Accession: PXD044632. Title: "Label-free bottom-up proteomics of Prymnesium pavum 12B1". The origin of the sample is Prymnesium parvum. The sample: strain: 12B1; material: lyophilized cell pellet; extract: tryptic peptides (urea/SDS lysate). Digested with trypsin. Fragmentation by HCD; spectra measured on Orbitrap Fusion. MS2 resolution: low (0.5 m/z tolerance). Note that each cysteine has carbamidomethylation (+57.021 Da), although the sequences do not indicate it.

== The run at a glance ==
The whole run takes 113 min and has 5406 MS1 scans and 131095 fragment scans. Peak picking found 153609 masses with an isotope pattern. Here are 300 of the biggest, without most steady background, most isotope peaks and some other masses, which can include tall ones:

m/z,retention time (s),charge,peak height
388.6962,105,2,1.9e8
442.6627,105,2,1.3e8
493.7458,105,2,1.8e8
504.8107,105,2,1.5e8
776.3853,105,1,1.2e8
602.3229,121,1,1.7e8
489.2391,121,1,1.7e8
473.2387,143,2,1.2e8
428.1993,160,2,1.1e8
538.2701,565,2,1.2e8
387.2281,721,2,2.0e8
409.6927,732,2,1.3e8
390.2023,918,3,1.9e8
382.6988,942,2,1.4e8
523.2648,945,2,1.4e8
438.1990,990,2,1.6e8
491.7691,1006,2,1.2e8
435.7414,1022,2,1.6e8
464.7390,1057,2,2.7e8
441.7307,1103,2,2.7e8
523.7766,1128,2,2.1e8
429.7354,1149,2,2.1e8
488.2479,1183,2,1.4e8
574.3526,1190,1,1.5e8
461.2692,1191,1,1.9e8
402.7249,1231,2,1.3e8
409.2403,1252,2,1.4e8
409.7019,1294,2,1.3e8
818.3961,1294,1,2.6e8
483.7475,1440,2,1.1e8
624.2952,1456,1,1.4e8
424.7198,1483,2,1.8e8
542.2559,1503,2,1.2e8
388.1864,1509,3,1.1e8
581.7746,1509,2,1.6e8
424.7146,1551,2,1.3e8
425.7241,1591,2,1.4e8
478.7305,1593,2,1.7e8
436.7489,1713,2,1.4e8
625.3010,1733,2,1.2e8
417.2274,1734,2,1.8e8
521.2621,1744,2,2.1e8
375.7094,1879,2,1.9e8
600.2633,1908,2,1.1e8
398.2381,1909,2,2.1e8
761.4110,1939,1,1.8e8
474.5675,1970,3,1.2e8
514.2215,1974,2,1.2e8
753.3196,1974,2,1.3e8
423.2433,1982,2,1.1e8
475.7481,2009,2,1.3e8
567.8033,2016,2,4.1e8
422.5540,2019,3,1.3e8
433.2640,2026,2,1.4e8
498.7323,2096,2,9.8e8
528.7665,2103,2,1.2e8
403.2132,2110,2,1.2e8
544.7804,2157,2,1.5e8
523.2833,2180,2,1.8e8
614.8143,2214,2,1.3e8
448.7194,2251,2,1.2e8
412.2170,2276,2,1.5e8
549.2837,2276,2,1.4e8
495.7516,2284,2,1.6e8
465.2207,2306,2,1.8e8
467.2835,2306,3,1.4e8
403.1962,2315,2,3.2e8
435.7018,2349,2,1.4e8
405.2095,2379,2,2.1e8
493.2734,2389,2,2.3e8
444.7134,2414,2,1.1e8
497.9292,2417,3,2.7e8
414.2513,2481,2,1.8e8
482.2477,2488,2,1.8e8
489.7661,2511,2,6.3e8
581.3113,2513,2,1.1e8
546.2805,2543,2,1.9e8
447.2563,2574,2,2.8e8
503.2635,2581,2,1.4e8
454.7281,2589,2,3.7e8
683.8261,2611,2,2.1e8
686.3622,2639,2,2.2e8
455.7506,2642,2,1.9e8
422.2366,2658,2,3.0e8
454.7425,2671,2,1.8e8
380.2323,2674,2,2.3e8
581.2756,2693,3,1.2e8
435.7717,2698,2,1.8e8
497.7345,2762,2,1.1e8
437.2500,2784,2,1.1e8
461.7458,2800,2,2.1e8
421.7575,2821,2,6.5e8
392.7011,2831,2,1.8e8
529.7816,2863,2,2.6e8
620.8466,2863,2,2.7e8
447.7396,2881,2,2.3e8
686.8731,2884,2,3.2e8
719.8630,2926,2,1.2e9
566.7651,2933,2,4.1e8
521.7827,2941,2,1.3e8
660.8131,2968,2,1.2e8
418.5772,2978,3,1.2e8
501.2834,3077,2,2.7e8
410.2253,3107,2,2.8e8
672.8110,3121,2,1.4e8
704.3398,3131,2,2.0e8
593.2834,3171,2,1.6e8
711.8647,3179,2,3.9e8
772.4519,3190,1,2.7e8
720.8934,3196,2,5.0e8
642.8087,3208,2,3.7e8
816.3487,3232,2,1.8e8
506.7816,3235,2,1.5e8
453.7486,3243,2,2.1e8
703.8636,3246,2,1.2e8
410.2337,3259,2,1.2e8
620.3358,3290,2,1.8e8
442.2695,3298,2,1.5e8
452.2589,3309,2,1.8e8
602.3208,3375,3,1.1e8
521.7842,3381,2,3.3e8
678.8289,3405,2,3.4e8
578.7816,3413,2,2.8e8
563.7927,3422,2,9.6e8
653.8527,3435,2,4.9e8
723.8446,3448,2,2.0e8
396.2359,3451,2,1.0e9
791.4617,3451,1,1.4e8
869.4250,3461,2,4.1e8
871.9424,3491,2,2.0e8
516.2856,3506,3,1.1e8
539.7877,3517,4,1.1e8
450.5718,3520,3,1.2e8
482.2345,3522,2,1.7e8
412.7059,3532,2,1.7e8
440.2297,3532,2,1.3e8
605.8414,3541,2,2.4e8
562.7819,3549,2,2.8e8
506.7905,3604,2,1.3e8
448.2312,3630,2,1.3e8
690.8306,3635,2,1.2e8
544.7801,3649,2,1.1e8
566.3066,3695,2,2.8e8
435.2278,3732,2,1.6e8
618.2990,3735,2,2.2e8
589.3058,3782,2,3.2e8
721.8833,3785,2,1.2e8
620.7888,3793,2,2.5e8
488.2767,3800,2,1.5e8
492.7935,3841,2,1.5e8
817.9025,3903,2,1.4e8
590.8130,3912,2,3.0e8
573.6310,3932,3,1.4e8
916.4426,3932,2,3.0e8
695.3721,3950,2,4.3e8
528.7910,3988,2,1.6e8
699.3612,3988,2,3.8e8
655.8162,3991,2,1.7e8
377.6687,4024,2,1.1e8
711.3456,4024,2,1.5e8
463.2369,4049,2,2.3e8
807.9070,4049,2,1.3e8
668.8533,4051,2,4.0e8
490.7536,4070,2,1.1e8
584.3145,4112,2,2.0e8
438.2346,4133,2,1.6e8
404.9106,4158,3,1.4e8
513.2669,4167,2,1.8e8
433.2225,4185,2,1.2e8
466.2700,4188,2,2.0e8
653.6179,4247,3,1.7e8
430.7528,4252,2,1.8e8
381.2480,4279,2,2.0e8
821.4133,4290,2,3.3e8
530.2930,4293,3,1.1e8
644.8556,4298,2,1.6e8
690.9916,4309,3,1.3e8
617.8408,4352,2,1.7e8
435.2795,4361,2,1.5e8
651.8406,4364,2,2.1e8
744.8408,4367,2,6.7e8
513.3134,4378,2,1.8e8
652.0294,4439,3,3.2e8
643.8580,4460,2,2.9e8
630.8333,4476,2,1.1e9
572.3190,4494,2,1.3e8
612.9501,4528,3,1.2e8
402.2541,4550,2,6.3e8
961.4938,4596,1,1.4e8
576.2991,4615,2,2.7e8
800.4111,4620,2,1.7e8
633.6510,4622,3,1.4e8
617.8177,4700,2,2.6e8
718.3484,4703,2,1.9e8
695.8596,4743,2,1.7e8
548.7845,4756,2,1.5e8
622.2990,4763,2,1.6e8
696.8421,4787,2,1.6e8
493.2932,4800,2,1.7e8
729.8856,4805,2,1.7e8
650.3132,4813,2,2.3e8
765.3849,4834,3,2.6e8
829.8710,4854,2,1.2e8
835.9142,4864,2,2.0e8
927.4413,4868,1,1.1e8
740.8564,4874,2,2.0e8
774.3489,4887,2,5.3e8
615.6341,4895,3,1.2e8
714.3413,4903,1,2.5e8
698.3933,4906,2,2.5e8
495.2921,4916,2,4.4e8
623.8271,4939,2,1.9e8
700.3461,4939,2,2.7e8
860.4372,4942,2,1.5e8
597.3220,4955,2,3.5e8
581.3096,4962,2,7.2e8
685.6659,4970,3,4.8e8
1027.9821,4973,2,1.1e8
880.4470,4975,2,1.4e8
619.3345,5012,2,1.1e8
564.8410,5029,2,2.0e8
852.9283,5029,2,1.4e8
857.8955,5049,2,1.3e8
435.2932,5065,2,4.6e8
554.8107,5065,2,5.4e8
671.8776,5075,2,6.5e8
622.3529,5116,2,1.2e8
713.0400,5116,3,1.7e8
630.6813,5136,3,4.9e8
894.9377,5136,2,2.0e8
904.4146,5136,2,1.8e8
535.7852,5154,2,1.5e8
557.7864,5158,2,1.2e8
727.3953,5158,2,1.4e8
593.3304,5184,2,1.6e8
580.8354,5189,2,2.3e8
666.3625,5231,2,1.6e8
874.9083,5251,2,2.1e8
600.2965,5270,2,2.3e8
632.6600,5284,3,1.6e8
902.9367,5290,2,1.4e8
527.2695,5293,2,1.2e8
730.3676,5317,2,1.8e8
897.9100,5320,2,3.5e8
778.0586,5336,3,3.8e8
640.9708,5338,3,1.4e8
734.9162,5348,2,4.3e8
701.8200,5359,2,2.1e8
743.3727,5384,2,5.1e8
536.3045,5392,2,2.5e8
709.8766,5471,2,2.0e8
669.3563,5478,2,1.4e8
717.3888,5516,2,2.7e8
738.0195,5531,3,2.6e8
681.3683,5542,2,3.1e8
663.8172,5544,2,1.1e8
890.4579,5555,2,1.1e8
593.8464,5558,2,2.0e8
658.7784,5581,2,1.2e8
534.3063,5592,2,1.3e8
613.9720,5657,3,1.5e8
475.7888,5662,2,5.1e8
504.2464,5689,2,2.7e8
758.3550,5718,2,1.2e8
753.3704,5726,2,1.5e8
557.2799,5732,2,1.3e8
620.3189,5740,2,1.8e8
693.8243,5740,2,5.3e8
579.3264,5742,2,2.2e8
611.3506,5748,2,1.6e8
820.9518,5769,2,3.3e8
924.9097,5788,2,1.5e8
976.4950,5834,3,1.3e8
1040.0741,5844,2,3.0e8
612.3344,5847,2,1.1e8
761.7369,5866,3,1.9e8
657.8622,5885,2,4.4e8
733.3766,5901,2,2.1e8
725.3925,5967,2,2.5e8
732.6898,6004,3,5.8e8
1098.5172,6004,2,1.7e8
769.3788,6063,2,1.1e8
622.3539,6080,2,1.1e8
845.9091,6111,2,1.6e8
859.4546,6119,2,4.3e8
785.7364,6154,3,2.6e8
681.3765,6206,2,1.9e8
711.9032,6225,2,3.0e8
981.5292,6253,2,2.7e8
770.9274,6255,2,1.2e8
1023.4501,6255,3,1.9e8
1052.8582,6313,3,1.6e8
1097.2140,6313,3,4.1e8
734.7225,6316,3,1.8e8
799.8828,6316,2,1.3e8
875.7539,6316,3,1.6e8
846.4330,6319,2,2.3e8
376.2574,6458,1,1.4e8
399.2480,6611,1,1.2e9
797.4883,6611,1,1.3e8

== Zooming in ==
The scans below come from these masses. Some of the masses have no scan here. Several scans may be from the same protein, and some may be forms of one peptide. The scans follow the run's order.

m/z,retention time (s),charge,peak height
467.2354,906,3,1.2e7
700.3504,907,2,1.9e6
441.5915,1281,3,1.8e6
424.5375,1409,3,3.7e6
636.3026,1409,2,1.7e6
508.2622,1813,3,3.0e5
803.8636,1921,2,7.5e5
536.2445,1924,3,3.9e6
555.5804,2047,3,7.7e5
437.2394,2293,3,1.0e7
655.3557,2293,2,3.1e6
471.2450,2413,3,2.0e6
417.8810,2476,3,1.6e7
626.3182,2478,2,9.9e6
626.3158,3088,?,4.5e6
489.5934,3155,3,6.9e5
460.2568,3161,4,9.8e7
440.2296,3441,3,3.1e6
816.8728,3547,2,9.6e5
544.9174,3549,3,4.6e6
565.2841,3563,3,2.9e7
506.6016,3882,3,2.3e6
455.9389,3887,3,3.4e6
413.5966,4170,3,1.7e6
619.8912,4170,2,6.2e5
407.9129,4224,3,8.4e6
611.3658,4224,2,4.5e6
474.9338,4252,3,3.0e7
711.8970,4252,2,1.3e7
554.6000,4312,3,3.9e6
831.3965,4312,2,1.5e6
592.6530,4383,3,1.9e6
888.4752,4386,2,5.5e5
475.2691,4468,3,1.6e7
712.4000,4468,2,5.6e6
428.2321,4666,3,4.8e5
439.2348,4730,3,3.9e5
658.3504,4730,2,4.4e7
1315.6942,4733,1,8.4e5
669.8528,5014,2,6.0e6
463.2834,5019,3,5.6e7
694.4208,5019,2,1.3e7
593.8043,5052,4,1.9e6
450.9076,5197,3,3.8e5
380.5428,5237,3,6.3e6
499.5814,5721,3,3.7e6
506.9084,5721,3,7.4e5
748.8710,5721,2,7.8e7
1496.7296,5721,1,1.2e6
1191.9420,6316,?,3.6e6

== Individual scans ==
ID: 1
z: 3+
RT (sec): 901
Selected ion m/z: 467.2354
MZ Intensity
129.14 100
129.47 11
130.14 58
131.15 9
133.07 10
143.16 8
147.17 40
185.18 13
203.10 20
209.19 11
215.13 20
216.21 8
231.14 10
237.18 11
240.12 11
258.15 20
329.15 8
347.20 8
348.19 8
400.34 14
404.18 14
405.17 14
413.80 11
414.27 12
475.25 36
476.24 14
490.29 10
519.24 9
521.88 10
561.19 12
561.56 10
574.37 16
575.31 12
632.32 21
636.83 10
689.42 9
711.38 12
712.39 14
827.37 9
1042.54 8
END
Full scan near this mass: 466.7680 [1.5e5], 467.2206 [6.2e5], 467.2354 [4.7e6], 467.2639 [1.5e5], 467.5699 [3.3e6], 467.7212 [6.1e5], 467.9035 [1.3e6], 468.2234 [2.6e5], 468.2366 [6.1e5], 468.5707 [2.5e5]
Candidates: {"KTECGIHVAGAEK": "99%"}
Annotation: y1-H2O+ 129.14; y1+ 147.17; y2-H2O+ 258.15; y3-H2O+ 329.15; y3+ 347.20; y4+ 404.18; b7-NH3++ or b7-H2O++ 405.17; b7++ 413.80; y5+ 475.25; y5+ isotope 476.24; b4+ 519.24; y6+ 574.37; b6+ 689.42; y7+ 711.38

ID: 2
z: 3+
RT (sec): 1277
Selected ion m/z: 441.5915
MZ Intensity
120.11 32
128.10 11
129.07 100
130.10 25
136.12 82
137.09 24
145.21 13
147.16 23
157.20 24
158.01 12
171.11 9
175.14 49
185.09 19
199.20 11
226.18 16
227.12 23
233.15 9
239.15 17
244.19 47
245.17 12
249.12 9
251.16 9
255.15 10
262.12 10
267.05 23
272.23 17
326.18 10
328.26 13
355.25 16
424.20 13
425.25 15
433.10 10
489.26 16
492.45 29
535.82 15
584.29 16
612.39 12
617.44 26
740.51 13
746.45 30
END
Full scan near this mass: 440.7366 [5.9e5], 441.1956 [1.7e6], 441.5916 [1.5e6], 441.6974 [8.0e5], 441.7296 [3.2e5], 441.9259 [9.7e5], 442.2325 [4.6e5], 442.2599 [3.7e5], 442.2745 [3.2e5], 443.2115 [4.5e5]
Candidates: unassigned

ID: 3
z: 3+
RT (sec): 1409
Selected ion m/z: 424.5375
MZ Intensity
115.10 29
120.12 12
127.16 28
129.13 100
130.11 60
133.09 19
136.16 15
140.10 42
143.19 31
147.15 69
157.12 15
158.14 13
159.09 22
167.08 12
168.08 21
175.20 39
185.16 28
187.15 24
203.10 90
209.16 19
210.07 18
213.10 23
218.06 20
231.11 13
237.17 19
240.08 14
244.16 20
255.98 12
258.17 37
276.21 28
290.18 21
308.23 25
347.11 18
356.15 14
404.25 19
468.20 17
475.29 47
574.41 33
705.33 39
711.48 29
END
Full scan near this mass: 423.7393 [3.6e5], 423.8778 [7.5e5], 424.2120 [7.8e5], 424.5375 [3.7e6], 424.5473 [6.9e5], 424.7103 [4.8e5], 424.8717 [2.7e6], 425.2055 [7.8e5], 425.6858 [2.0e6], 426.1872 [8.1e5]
Compared with scan 1, this peptide measures about 128.09 Da lighter. Recurring here: that scan's y1+, y4+, y5+, y6+ and y7+.
Candidates: {"TECGIHVAGAEK": "99%"}
Annotation: y1-H2O+ 129.13; y1+ 147.15; a2+ 203.10; b2-H2O+ 213.10; b2+ 231.11; y2-H2O+ 258.17; y2+ 276.21; y7++ 356.15; y4+ 404.25; y5+ 475.29; y6+ 574.41; y7+ 711.48

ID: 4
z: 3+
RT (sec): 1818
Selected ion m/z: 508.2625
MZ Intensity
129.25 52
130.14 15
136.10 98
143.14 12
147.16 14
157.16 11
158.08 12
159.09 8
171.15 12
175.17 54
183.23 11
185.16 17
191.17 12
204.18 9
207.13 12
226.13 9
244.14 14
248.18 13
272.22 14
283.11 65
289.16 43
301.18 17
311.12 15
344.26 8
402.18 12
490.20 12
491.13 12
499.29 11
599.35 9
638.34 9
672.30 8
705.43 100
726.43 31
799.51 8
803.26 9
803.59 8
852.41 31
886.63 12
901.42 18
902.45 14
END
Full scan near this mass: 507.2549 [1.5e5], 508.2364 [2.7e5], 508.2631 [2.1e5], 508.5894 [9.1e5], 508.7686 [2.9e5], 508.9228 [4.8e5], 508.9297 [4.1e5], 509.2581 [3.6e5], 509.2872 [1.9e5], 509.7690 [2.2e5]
Candidates: no peptide assigned

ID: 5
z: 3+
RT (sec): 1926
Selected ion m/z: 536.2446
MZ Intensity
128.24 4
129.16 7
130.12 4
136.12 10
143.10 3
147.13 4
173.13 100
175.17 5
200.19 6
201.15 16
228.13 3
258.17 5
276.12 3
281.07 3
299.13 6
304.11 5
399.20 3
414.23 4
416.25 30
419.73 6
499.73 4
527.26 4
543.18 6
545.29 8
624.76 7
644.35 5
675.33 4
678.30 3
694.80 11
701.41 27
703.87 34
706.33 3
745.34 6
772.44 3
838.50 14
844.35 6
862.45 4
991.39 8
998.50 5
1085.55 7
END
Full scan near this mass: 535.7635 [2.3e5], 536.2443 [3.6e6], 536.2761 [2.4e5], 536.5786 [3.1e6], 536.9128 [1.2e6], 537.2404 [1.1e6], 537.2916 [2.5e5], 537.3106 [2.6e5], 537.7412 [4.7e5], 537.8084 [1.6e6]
Candidates: {"TVGTYSCHGVEPGSR": "99%"}
Annotation: imm(Y) 136.12; a2+ 173.13; y1+ 175.17; b2+ 201.15; b3+ 258.17; y4-NH3+ 399.20; y4+ 416.25; y8++ 419.73; y9++ 499.73; y5-H2O+ 527.26; y10++ 543.18; y5+ 545.29; y11++ 624.76; y6+ 644.35; y12++ 675.33; y13-H2O++ 694.80; y7+ 701.41; y13++ 703.87; y8+ 838.50; y9+ 998.50; y10+ 1085.55

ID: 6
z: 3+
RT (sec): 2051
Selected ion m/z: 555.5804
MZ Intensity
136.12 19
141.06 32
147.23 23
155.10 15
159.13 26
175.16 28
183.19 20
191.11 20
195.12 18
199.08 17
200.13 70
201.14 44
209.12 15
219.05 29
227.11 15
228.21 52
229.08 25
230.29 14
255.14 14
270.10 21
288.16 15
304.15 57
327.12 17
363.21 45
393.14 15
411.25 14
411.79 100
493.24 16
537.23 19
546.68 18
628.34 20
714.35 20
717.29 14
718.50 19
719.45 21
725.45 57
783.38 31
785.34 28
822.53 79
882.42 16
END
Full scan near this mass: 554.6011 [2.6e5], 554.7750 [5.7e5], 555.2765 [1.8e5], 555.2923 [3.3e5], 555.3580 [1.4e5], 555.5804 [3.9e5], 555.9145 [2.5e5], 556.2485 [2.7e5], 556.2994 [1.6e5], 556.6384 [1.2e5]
Candidates: {"M[Oxidation]AQM[Oxidation]VSSLASHADER": "99%"}
Annotation: y1+ 175.16; a2+ 191.11; b2+ 219.05; y2+ 304.15; y7++ 393.14; y9++ 493.24; y10++ 537.23; y6+ 714.35; y7+ 785.34

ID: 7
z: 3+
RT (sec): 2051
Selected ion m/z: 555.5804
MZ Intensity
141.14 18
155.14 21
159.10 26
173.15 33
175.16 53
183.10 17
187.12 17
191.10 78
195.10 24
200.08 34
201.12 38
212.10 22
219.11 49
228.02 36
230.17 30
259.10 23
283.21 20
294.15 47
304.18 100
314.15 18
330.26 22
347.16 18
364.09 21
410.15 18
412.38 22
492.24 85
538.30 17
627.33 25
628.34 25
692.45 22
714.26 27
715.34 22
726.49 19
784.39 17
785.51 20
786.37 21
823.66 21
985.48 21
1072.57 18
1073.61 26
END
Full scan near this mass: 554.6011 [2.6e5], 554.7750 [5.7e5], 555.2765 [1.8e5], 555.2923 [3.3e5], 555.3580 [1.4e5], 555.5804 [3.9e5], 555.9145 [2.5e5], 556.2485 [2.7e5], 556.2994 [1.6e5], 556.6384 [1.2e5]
The same precursor as scan 6 and at about the same time. Recurring here: scan 6's b2+, y1+, y2+, y6+ and y7+.
Candidates: {"M[Oxidation]AQM[Oxidation]VSSLASHADER": "99%"}
Annotation: y1+ 175.16; a2+ 191.10; b2-H2O+ 201.12; b2+ 219.11; y2+ 304.18; y5++ 314.15; b3+ 347.16; y5+ 627.33; y6+ 714.26; y7+ 785.51; y9+ 985.48; y10+ 1072.57

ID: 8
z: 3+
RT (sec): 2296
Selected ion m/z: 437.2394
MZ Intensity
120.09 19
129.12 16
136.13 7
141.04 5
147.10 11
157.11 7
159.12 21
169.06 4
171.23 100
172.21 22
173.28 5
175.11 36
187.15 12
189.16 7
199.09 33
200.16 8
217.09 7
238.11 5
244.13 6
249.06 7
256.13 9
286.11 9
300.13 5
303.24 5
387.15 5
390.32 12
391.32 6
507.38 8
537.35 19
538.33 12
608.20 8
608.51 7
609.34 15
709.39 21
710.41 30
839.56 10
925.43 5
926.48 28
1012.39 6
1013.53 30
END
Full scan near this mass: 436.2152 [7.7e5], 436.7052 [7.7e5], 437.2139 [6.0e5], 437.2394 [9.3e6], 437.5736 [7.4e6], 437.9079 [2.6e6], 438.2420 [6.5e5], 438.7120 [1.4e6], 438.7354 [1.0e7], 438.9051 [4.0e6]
Candidates: {"VVVSSETAFSKR": "99%"}
Annotation: imm(F) 120.09; y1-H2O+ 157.11; a2+ 171.23; y1+ 175.11; b2+ 199.09; y2-NH3+ 286.11; y2+ 303.24; b8++ 387.15; y3+ 390.32; y4+ 537.35; y5+ 608.20; y6+ 709.39; y8+ 925.43; y9+ 1012.39

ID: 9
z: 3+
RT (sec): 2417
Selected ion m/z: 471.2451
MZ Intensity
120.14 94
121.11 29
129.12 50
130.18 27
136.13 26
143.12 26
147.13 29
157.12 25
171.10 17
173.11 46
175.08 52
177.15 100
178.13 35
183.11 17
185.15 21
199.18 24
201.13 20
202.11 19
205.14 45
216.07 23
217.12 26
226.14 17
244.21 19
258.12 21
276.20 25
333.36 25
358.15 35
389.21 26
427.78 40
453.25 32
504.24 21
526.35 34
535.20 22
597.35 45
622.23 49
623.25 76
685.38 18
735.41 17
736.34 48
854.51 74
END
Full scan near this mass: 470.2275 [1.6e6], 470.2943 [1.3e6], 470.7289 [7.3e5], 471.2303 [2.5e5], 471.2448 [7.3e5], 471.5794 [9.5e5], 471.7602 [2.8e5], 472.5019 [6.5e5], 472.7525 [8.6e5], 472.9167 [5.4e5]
Candidates: {"AATNSLGAEAHLTR": "99%"}
Annotation: b2+ 143.12; y1-H2O+ 157.12; y1+ 175.08; a3+ 216.07; b3-H2O+ 226.14; b3+ 244.21; y2-H2O+ 258.12; y2+ 276.20; b4+ 358.15; y3+ 389.21; y8++ 427.78; y4+ 526.35; y5+ 597.35; y8+ 854.51

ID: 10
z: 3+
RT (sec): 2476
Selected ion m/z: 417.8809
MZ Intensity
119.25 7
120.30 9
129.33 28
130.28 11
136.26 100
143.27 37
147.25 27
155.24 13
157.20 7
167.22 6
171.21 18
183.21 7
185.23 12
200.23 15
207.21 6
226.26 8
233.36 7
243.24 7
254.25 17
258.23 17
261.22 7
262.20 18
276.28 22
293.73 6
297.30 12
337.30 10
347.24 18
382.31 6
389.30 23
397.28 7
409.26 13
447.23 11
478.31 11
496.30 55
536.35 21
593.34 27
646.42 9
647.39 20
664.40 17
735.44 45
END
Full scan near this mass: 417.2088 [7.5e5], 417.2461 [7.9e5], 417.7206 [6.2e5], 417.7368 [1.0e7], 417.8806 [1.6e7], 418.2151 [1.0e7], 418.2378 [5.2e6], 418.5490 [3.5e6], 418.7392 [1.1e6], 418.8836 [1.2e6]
Candidates: {"GGKPGVYPSFDK": "99%"}
Annotation: imm(Y) 136.26; y1+ 147.25; b3-NH3+ 226.26; b3+ 243.24; y2+ 262.20; y5++ 297.30; b5+ 397.28; y3+ 409.26; y4-H2O+ or b6-H2O+ 478.31; y4+ or b6+ 496.30; y5+ 593.34

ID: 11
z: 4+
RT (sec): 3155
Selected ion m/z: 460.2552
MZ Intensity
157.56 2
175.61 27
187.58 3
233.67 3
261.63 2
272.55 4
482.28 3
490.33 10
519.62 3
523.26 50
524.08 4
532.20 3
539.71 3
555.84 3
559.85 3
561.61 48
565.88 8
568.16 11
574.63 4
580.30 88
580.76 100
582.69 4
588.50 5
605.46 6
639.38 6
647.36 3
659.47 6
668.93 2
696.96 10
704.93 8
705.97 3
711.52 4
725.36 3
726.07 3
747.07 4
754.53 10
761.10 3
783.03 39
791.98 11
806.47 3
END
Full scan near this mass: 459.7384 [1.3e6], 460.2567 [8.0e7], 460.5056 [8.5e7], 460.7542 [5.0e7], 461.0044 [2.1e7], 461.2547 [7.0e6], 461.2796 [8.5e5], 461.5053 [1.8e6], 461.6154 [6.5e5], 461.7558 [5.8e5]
Candidates: unknown

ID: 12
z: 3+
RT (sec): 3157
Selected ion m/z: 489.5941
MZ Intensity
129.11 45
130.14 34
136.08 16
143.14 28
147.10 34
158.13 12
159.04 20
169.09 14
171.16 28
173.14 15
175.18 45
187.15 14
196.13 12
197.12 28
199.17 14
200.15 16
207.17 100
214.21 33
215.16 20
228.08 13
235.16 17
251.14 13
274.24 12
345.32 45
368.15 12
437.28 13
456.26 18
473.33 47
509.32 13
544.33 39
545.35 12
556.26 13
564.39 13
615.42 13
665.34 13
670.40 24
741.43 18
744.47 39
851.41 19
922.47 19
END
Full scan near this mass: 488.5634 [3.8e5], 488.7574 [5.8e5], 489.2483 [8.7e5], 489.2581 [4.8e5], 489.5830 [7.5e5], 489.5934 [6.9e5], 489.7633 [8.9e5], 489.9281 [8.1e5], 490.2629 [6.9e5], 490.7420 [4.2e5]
Candidates: no confident match

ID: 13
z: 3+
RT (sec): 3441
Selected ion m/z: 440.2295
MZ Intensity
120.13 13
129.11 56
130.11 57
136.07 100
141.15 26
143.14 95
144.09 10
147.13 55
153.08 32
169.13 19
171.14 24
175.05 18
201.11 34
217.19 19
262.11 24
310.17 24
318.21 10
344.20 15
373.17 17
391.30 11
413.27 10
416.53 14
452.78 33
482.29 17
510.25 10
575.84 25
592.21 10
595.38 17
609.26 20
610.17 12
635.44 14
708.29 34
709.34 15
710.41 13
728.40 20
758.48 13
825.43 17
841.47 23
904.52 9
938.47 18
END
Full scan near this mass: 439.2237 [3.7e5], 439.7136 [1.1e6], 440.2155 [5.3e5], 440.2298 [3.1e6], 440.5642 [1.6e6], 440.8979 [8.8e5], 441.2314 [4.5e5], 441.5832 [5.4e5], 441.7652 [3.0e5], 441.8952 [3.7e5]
Candidates: {"APMDVRPELYK": "85%"}
Annotation: y1-H2O+ 129.11; y1-NH3+ 130.11; imm(Y) 136.07; a2+ 141.15; y1+ 147.13; b2+ 169.13; y2+ 310.17; y7++ 452.78; y8++ 510.25; y9++ 575.84; y7+ 904.52

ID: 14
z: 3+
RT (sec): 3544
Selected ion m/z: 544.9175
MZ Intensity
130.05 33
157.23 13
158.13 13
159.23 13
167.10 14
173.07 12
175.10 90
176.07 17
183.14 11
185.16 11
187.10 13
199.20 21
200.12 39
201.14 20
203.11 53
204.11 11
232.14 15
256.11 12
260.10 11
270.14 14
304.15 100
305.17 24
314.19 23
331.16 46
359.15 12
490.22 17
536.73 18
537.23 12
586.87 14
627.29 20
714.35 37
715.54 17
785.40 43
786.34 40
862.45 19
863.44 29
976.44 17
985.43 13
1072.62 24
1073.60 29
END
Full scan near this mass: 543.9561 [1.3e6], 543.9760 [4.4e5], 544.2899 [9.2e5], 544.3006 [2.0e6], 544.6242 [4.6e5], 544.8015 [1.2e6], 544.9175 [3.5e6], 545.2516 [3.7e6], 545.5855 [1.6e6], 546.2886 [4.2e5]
Against scan 6, the neutral mass is about 31.99 Da lighter. The peaks in common include that scan's y1+, y2+, y6+ and y7+.
Candidates: {"MAQMVSSLASHADER": "99%"}
Annotation: y1-NH3+ 158.13; y1+ 175.10; b2-H2O+ 185.16; b2+ 203.11; y2+ 304.15; y5++ or b3-NH3+ 314.19; b3+ 331.16; b7-H2O++ 359.15; y4+ 490.22; y10++ 536.73; y5+ 627.29; y6+ 714.35; y6+ isotope 715.54; y7+ 785.40; y9+ 985.43; y10+ 1072.62

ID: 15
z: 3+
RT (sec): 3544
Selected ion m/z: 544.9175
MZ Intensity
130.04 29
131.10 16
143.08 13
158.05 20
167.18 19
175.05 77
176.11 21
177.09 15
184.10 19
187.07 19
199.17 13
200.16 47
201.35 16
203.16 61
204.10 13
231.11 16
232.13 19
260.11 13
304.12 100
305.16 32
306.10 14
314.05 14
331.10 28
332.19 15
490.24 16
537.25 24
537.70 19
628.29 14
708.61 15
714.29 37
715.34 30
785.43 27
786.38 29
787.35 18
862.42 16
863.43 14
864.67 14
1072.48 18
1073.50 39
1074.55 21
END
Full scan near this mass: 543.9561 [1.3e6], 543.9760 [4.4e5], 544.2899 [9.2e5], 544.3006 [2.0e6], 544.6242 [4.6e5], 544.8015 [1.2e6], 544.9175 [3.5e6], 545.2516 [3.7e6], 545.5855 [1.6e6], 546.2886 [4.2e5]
The same precursor as scan 14 and at about the same time. Shared peaks include that scan's b2+, b3+, y1+, y2+, y4+, y6+, y7+ and y10+.
Candidates: {"MAQMVSSLASHADER": "99%"}
Annotation: y1-NH3+ 158.05; y1+ 175.05; b2+ 203.16; y2+ 304.12; b3-NH3+ or y5++ 314.05; b3+ 331.10; y4+ 490.24; y10++ 537.25; y6+ 714.29; y7+ 785.43; y10+ 1072.48

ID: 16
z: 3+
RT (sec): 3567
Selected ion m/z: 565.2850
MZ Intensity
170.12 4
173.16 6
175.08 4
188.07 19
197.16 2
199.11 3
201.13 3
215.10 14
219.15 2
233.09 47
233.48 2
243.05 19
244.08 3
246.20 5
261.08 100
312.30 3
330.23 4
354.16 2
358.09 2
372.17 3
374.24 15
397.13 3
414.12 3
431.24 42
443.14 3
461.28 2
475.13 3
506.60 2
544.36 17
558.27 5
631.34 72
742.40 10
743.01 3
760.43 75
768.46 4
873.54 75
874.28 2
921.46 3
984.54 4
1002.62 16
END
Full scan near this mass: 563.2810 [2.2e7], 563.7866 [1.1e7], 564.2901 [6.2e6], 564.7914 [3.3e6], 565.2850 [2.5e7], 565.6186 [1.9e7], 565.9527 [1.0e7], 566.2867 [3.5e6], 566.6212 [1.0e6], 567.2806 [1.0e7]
Candidates: no peptide assigned

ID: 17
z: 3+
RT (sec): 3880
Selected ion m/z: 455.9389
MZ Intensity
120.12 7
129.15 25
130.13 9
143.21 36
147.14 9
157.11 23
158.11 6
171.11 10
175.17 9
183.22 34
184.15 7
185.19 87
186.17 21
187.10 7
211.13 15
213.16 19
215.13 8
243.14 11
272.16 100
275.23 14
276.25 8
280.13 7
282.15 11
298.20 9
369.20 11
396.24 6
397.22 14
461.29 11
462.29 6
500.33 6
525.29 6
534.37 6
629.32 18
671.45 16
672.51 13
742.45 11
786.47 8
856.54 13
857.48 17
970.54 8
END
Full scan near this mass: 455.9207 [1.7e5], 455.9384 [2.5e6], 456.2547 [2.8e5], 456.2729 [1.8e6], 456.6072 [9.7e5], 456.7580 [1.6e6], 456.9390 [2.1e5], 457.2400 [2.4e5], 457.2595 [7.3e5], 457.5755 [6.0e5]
Candidates: no peptide assigned

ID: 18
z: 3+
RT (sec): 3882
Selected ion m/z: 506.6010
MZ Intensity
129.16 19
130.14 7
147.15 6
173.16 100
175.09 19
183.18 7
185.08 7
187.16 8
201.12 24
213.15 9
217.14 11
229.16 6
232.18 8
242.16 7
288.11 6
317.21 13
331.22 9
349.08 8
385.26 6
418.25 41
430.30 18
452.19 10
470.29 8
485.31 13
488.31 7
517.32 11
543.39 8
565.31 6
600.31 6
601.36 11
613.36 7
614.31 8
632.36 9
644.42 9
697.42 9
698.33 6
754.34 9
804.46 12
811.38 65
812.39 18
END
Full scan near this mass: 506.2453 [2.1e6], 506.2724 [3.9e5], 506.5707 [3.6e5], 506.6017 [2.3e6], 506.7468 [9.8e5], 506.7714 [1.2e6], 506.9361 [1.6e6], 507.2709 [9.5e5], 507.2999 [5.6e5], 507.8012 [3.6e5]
Candidates: {"IKDIMIGDDVTAAR": "99%"}
Annotation: y1+ 175.09; y2-NH3+ 229.16; b2+ 242.16; y3+ 317.21; y4+ 418.25; b4+ 470.29; y5+ 517.32; b5+ or b11++ 601.36; y6-H2O+ 614.31; y6+ 632.36; b6-NH3+ 697.42; y8+ 804.46

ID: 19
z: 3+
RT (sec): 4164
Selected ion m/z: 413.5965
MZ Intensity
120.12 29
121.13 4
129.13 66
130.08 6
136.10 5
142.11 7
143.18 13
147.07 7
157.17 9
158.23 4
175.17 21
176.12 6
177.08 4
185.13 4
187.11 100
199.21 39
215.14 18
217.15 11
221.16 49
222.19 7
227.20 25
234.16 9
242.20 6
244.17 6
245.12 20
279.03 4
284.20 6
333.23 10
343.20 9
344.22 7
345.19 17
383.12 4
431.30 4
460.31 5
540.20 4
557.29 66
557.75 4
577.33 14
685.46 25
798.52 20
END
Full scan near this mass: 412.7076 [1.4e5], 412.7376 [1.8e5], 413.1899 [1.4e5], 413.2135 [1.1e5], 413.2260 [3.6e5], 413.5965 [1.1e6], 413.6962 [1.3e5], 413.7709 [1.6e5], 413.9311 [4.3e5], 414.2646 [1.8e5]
Candidates: {"TLLLIKPDAVR": "99%"}
Annotation: y1-H2O+ 157.17; y1+ 175.17; a2+ 187.11; b2+ 215.14; b4++ 221.16; b6-NH3++ or b6-H2O++ 333.23; y6++ 343.20; y3+ 345.19; y4+ 460.31; y5+ 557.29; y6+ 685.46; y7+ 798.52

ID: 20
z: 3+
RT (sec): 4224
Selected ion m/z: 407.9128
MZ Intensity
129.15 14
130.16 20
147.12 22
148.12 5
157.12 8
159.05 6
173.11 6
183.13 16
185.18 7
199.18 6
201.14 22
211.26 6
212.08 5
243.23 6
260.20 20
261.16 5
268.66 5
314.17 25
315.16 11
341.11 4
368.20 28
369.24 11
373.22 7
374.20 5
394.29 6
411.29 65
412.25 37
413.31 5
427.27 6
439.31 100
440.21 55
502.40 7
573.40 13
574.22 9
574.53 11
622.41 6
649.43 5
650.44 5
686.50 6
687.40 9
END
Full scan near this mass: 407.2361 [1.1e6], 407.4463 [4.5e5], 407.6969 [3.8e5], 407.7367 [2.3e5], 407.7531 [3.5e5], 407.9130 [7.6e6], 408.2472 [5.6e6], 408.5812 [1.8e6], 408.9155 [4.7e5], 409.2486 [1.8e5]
Candidates: {"RPGGAPLAELLK": "99%"}
Annotation: a1+ or y1-H2O+ 129.15; y1-NH3+ 130.16; y1+ 147.12; y2-NH3+ 243.23; y2+ 260.20; b6++ 268.66; b4+ 368.20; y3+ 373.22; a5+ 411.29; b5+ 439.31; y4+ 502.40; y5+ 573.40; b7+ 649.43; y6+ 686.50

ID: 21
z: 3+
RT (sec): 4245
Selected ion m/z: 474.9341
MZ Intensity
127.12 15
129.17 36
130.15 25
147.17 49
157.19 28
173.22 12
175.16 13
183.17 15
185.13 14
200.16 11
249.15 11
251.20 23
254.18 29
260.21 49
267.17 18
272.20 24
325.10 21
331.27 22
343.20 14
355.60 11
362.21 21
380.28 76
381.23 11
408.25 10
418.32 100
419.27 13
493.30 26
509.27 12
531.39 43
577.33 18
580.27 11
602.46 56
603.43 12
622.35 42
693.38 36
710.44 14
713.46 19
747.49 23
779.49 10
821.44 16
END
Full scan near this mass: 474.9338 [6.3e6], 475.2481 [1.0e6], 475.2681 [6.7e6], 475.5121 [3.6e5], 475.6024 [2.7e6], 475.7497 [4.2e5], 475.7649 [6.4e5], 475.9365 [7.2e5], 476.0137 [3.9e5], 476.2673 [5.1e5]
Candidates: {"LEHLEAQAISALK": "99%"}
Annotation: y1-H2O+ 129.17; y1+ 147.17; y2+ 260.21; y3+ 331.27; b3-H2O+ 362.21; b3+ 380.28; b3+ isotope 381.23; y4+ 418.32; y4+ isotope 419.27; b4+ 493.30; y5+ 531.39; y6+ 602.46; y6+ isotope 603.43; b5+ 622.35; b6+ 693.38; y7-NH3+ 713.46; b7+ 821.44

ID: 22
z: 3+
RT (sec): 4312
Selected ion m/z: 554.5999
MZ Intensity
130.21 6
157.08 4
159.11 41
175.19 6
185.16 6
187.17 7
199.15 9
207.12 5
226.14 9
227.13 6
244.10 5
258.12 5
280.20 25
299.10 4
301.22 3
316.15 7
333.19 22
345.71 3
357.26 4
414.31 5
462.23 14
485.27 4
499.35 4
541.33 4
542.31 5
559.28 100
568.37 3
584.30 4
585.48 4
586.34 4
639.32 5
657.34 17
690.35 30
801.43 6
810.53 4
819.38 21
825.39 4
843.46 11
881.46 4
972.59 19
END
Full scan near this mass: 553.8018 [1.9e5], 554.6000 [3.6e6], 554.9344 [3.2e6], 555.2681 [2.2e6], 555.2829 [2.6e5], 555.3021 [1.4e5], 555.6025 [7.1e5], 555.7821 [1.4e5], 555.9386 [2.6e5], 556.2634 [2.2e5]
Candidates: {"DKLGATAWEMPEGTR": "99%"}
Annotation: y1-H2O+ 157.08; imm(W) 159.11; y1+ 175.19; b2-H2O+ 226.14; b2+ 244.10; y2-H2O+ 258.12; y5++ 280.20; y3-NH3+ 316.15; y3+ 333.19; y6++ 345.71; b3+ 357.26; b4+ 414.31; y4+ 462.23; b5+ 485.27; y5-H2O+ 541.33; y5-NH3+ 542.31; y5+ 559.28; b6-H2O+ 568.37; b6+ 586.34; b7-H2O+ 639.32; b7+ 657.34; y6+ 690.35; y7+ 819.38; b8-H2O+ 825.39; b8+ 843.46; b9+ 972.59

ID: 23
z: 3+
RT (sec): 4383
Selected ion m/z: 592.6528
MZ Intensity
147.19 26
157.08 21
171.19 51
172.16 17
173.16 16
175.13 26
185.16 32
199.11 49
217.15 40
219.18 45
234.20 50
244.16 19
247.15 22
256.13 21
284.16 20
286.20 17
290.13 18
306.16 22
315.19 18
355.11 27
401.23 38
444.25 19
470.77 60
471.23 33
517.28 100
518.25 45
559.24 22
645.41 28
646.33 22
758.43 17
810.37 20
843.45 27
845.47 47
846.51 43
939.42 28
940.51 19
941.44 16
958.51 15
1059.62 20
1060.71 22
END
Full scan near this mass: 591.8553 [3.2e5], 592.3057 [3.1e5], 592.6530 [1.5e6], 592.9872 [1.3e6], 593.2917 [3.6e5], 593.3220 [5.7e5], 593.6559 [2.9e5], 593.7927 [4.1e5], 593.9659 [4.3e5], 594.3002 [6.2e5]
Candidates: {"TPSAFAAATISLKPGESK": "99%"}
Annotation: y1+ 147.19; a2+ 171.19; b2+ 199.11; y2-NH3+ 217.15; y2+ 234.20; b3+ 286.20; y5+ 517.28; y5+ isotope 518.25; y17+++ 559.24; y6+ 645.41; y7+ 758.43; y8+ 845.47; y9+ 958.51; y10+ 1059.62

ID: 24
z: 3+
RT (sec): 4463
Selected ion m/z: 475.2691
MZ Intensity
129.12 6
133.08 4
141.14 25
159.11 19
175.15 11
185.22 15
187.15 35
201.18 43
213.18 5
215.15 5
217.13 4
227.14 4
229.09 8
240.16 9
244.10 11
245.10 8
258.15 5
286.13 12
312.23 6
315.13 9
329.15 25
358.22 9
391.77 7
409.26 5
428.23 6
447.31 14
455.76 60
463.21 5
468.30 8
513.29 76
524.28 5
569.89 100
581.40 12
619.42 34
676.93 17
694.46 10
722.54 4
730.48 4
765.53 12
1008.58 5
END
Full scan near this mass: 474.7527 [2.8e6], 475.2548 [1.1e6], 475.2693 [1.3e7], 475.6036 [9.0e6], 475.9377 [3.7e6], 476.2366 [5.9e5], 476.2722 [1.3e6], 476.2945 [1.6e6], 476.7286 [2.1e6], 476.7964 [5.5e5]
Candidates: {"ADVLDQALLRPGR": "99%"}
Annotation: a2+ 159.11; y1+ 175.15; b2+ 187.15; y2-NH3+ 215.15; a3+ 258.15; b3+ 286.13; y3-NH3+ 312.23; y3+ 329.15; y7++ 391.77; y8++ 455.76; y4-NH3+ 468.30; y9++ 513.29; y10++ 569.89; y5-NH3+ 581.40; y11++ 619.42; y12++ 676.93; y6-NH3+ 694.46; y7-NH3+ 765.53; y9-NH3+ 1008.58

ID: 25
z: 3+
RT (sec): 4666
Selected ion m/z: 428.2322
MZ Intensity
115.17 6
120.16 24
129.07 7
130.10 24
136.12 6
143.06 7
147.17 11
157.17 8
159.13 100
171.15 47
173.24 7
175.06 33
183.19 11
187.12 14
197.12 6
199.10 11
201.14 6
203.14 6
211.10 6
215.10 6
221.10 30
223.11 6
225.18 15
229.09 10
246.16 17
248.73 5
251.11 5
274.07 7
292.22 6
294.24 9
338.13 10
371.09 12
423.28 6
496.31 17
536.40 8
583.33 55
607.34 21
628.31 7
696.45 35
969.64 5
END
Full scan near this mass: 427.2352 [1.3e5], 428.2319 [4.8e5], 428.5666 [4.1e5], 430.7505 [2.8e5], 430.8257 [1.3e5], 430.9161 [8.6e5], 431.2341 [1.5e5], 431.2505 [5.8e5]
Candidates: {"VVDSWLSHIAR": "99%"}
Annotation: y1-H2O+ 157.17; imm(W) 159.13; a2+ 171.15; y1+ 175.06; b2+ 199.10; b4++ 201.14; y2-NH3+ 229.09; y2+ 246.16; y4++ 248.73; y5++ 292.22; b5++ 294.24; y4+ 496.31; y5+ 583.33; y6+ 696.45; y8+ 969.64

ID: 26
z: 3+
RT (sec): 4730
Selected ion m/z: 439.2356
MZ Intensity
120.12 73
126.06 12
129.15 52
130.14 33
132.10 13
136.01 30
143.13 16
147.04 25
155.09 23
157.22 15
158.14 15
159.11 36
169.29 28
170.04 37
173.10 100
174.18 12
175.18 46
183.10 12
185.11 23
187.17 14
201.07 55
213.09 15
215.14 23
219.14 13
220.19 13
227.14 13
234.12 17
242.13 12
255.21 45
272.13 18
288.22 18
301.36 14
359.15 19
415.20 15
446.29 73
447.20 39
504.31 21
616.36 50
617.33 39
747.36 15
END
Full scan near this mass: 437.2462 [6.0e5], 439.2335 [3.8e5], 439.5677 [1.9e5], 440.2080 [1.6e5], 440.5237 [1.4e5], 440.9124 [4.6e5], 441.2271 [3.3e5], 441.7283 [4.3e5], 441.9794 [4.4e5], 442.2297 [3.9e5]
Candidates: {"AEVFGPVGLSSPR": "99%"}
Annotation: imm(F) 120.12; a2+ 173.10; y1+ 175.18; b2-H2O+ 183.10; b2+ 201.07; y2+ 272.13; b6++ 301.36; y3+ 359.15; y4+ 446.29; b5+ 504.31; y6+ 616.36

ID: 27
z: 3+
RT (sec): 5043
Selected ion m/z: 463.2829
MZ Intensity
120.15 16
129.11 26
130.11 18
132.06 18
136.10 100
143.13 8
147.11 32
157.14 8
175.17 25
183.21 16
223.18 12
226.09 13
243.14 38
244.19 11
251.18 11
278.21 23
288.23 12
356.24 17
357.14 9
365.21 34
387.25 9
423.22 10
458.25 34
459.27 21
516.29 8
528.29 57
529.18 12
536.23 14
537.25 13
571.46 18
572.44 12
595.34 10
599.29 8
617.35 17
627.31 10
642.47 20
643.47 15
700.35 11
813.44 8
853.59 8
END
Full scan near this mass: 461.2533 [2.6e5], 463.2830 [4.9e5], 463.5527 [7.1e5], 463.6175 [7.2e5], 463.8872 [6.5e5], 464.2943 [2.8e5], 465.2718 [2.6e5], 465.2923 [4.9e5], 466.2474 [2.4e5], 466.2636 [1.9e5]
Candidates: {"TPSHIPIALGIIR": "99%"}
Annotation: y1-H2O+ 157.14; y1+ 175.17; y2+ 288.23; b4+ 423.22; y4+ 458.25; b5+ 536.23; y5+ 571.46; y11++ 595.34; y6+ 642.47

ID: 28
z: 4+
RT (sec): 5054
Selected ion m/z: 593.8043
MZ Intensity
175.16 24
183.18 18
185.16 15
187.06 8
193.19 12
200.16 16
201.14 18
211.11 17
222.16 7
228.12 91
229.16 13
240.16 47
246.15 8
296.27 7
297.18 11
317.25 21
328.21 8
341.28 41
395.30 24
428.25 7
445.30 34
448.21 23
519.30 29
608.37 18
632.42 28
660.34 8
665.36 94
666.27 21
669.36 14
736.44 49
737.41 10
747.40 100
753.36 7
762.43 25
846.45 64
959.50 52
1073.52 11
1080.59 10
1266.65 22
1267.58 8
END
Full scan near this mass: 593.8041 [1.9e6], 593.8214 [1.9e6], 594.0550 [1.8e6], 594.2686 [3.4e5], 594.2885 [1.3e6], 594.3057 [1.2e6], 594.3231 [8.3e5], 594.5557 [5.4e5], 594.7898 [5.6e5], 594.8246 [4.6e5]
Candidates: {"EKPAKPTLEDLDADLAGYQAAR": "99%"}
Annotation: y1+ 175.16; y2-H2O+ 228.12; b2-H2O+ 240.16; y2+ 246.15; y3+ 317.25; y4-NH3+ 428.25; y4+ 445.30; y5+ 608.37; y12++ 632.42; b12-H2O++ 660.34; y6+ 665.36; y6+ isotope 666.27; b12++ 669.36; y7+ 736.44; y7+ isotope 737.41; b14-H2O++ 753.36; b14++ 762.43

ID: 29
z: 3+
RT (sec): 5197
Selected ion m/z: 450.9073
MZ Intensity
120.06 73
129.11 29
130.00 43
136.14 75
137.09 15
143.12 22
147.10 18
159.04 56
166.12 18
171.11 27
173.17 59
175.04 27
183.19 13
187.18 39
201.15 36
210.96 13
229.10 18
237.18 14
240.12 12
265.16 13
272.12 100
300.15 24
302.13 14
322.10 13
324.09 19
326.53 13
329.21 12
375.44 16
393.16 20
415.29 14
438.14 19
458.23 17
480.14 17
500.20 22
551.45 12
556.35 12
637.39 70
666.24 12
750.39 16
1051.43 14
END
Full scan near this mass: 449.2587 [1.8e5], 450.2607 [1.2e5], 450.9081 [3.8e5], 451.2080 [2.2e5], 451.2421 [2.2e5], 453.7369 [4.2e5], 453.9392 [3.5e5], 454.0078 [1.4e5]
Candidates: {"VSIDWLHVEPR": "99%"}
Annotation: imm(W) 159.04; y1+ 175.04; b2+ 187.18; y3++ 201.15; y2+ 272.12; b3+ 300.15; b4+ 415.29; y4+ 500.20; y5+ 637.39; y6+ 750.39; y8+ 1051.43

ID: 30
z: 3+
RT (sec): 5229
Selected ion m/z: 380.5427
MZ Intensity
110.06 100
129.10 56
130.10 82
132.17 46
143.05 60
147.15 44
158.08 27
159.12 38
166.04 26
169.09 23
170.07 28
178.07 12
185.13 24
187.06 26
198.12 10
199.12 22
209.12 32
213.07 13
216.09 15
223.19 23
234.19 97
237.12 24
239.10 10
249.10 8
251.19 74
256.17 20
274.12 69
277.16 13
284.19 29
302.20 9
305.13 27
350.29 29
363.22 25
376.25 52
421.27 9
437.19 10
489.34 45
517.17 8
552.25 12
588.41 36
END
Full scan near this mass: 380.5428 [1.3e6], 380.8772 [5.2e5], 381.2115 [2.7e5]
Candidates: {"DWLHVIAASK": "99%"}
Annotation: imm(H) 110.06; y1-H2O+ 129.10; y1+ 147.15; imm(W) 159.12; y2+ 234.19; a2+ 274.12; b2+ 302.20; y3+ 305.13; y7++ 363.22; y4+ 376.25; y5+ 489.34; b4+ 552.25; y6+ 588.41

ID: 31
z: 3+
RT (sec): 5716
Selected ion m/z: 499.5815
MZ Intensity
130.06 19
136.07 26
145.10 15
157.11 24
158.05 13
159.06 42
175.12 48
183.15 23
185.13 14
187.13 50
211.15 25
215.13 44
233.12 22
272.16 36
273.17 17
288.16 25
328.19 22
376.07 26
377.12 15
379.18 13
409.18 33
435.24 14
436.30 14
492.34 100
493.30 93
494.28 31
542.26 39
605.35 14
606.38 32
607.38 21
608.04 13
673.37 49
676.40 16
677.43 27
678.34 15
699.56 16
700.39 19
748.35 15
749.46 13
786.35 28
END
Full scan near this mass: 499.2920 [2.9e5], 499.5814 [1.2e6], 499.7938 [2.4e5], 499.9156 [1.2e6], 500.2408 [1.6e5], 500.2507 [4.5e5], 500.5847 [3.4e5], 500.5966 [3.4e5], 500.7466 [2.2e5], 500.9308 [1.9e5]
Candidates: {"GSPYDTEAAIGFLR": "99%"}
Annotation: imm(Y) 136.07; b2+ 145.10; y1-H2O+ 157.11; y1+ 175.12; y2+ 288.16; b7++ 376.07; y3+ 435.24; y4+ 492.34; y5+ 605.35; y6+ 676.40

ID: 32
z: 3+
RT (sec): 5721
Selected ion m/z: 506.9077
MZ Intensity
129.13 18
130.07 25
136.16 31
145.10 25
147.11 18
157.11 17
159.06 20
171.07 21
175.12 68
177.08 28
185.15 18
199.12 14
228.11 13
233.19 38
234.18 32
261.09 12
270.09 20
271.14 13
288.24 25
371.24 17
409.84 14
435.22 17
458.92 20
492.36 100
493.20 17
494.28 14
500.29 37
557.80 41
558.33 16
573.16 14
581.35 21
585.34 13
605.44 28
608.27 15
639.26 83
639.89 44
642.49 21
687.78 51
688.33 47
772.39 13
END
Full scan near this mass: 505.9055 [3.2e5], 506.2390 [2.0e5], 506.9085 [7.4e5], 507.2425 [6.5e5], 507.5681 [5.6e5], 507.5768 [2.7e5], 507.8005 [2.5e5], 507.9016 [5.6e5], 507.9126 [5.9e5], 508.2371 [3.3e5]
Relative to scan 31, this peptide measures about 21.98 Da heavier. Recurring here: that scan's b2+, y1+, y2+, y3+, y4+ and y5+.
Candidates: {"GSPYDTEAAIGFLR with a sodium ion in place of a proton (+21.982 Da) (unlocalised)": "90%"}
Annotation: imm(Y) 136.16; b2+ 145.10; y1-H2O+ 157.11; y1+ 175.12; y2+ 288.24; y3+ 435.22; y4+ 492.36; y4+ isotope 493.20; y10++ 557.80; y5+ 605.44; y11++ 639.26; y12++ 687.78; b7+ 772.39

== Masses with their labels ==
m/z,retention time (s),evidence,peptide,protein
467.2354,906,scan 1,KTECGIHVAGAEK,Thioredoxin domain-containing protein (A0AB34K6I6)
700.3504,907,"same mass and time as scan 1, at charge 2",KTECGIHVAGAEK,Thioredoxin domain-containing protein (A0AB34K6I6)
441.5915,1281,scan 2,unlabelled,-
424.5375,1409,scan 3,TECGIHVAGAEK,Thioredoxin domain-containing protein (A0AB34K6I6)
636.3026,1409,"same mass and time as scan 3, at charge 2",TECGIHVAGAEK,Thioredoxin domain-containing protein (A0AB34K6I6)
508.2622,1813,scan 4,unlabelled,-
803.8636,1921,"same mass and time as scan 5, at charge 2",TVGTYSCHGVEPGSR,PPM-type phosphatase domain-containing protein (A0AB34IS29)
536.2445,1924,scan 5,TVGTYSCHGVEPGSR,PPM-type phosphatase domain-containing protein (A0AB34IS29)
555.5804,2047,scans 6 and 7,M[Oxidation]AQM[Oxidation]VSSLASHADER,Magnesium-protoporphyrin IX methyltransferase C-terminal domain-containing protein (A0AB34J4K5)
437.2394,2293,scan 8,VVVSSETAFSKR,Large ribosomal subunit protein eL22 (A0AB34JNE2)
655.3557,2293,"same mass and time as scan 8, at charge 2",VVVSSETAFSKR,Large ribosomal subunit protein eL22 (A0AB34JNE2)
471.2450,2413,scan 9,AATNSLGAEAHLTR,Magnesium transporter (A0AB34J231)
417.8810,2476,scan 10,GGKPGVYPSFDK,"Chlorophyll a-b binding protein, chloroplastic (A0AB34K7V6)"
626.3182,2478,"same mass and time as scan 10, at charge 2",GGKPGVYPSFDK,"Chlorophyll a-b binding protein, chloroplastic (A0AB34K7V6)"
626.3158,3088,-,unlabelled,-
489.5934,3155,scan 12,unlabelled,-
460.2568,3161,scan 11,unlabelled,-
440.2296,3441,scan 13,APMDVRPELYK,Actin-related protein 2 (A0AB34J371)
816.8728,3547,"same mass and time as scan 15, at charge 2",MAQMVSSLASHADER,Magnesium-protoporphyrin IX methyltransferase C-terminal domain-containing protein (A0AB34J4K5)
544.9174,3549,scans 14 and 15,MAQMVSSLASHADER,Magnesium-protoporphyrin IX methyltransferase C-terminal domain-containing protein (A0AB34J4K5)
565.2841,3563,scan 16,unlabelled,-
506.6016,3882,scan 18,IKDIMIGDDVTAAR,Actin-related protein 2 (A0AB34J371)
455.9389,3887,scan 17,unlabelled,-
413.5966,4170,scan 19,TLLLIKPDAVR,histidine--tRNA ligase (A0AB34JPY8)
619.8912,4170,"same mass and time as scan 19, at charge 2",TLLLIKPDAVR,histidine--tRNA ligase (A0AB34JPY8)
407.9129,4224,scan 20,RPGGAPLAELLK,Uncharacterized protein (A0AB34JUU1)
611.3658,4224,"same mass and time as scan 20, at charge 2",RPGGAPLAELLK,Uncharacterized protein (A0AB34JUU1)
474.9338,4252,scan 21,LEHLEAQAISALK,Thioredoxin domain-containing protein (A0AB34K6I6)
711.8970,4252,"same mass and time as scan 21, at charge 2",LEHLEAQAISALK,Thioredoxin domain-containing protein (A0AB34K6I6)
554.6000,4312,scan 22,DKLGATAWEMPEGTR,AAA+ ATPase domain-containing protein (A0AB34J1D8)
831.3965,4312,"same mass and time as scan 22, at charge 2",DKLGATAWEMPEGTR,AAA+ ATPase domain-containing protein (A0AB34J1D8)
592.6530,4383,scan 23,TPSAFAAATISLKPGESK,Uncharacterized protein (A0AB34JUU1)
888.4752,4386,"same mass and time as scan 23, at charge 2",TPSAFAAATISLKPGESK,Uncharacterized protein (A0AB34JUU1)
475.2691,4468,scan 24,ADVLDQALLRPGR,AAA+ ATPase domain-containing protein (A0AB34J1D8)
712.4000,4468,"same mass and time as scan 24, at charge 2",ADVLDQALLRPGR,AAA+ ATPase domain-containing protein (A0AB34J1D8)
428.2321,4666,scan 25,VVDSWLSHIAR,SecA DEAD-like N-terminal domain-containing protein (A0AB34IZQ0)
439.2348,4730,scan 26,AEVFGPVGLSSPR,Thioredoxin domain-containing protein (A0AB34K6I6)
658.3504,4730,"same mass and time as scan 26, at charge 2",AEVFGPVGLSSPR,Thioredoxin domain-containing protein (A0AB34K6I6)
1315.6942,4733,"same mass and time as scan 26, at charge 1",AEVFGPVGLSSPR,Thioredoxin domain-containing protein (A0AB34K6I6)
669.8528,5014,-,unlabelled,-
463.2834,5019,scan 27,TPSHIPIALGIIR,Phospholipid scramblase (A0AB34JD23)
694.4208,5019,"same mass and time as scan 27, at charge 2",TPSHIPIALGIIR,Phospholipid scramblase (A0AB34JD23)
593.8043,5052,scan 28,EKPAKPTLEDLDADLAGYQAAR,Chromatin target of PRMT1 protein C-terminal domain-containing protein (A0AB34JUH0)
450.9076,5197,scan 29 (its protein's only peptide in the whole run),VSIDWLHVEPR,Serine aminopeptidase S33 domain-containing protein (A0AB34IF91) (rests on one peptide)
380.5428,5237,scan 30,DWLHVIAASK,Large ribosomal subunit protein eL22 (A0AB34JNE2)
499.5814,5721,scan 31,GSPYDTEAAIGFLR,"Chlorophyll a-b binding protein, chloroplastic (A0AB34K7V6)"
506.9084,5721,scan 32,GSPYDTEAAIGFLR with a sodium ion in place of a proton (+21.982 Da); the site is not settled,"Chlorophyll a-b binding protein, chloroplastic (A0AB34K7V6)"
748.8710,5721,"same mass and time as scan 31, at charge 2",GSPYDTEAAIGFLR,"Chlorophyll a-b binding protein, chloroplastic (A0AB34K7V6)"
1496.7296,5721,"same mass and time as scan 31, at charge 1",GSPYDTEAAIGFLR,"Chlorophyll a-b binding protein, chloroplastic (A0AB34K7V6)"
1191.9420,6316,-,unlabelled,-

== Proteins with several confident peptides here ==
- Scans 1, 3, 21 and 26: 4 peptides of Thioredoxin domain-containing protein (AB1Y20_000819, A0AB34K6I6). These scans cover residues 57-69, 135-147 and 318-330 of its 448 residues.
- Scans 8 and 30: 2 peptides of Large ribosomal subunit protein eL22 (AB1Y20_017734, A0AB34JNE2). These scans cover residues 67-78 and 95-104 of its 124 residues.
- Scans 10, 31 and 32: 2 peptides of Chlorophyll a-b binding protein, chloroplastic (AB1Y20_000216, A0AB34K7V6). These scans cover residues 61-74 and 156-167 of its 268 residues.
- Scans 13 and 18: 2 peptides of Actin-related protein 2 (AB1Y20_006427, A0AB34J371). These scans cover residues 49-62 and 285-295 of its 389 residues.
- Scans 20 and 23: 2 peptides of Uncharacterized protein (AB1Y20_020885, A0AB34JUU1). These scans cover residues 337-348 and 357-374 of its 1169 residues.
- Scans 22 and 24: 2 peptides of AAA+ ATPase domain-containing protein (AB1Y20_006266, A0AB34J1D8). These scans cover residues 351-363 and 567-581 of its 667 residues.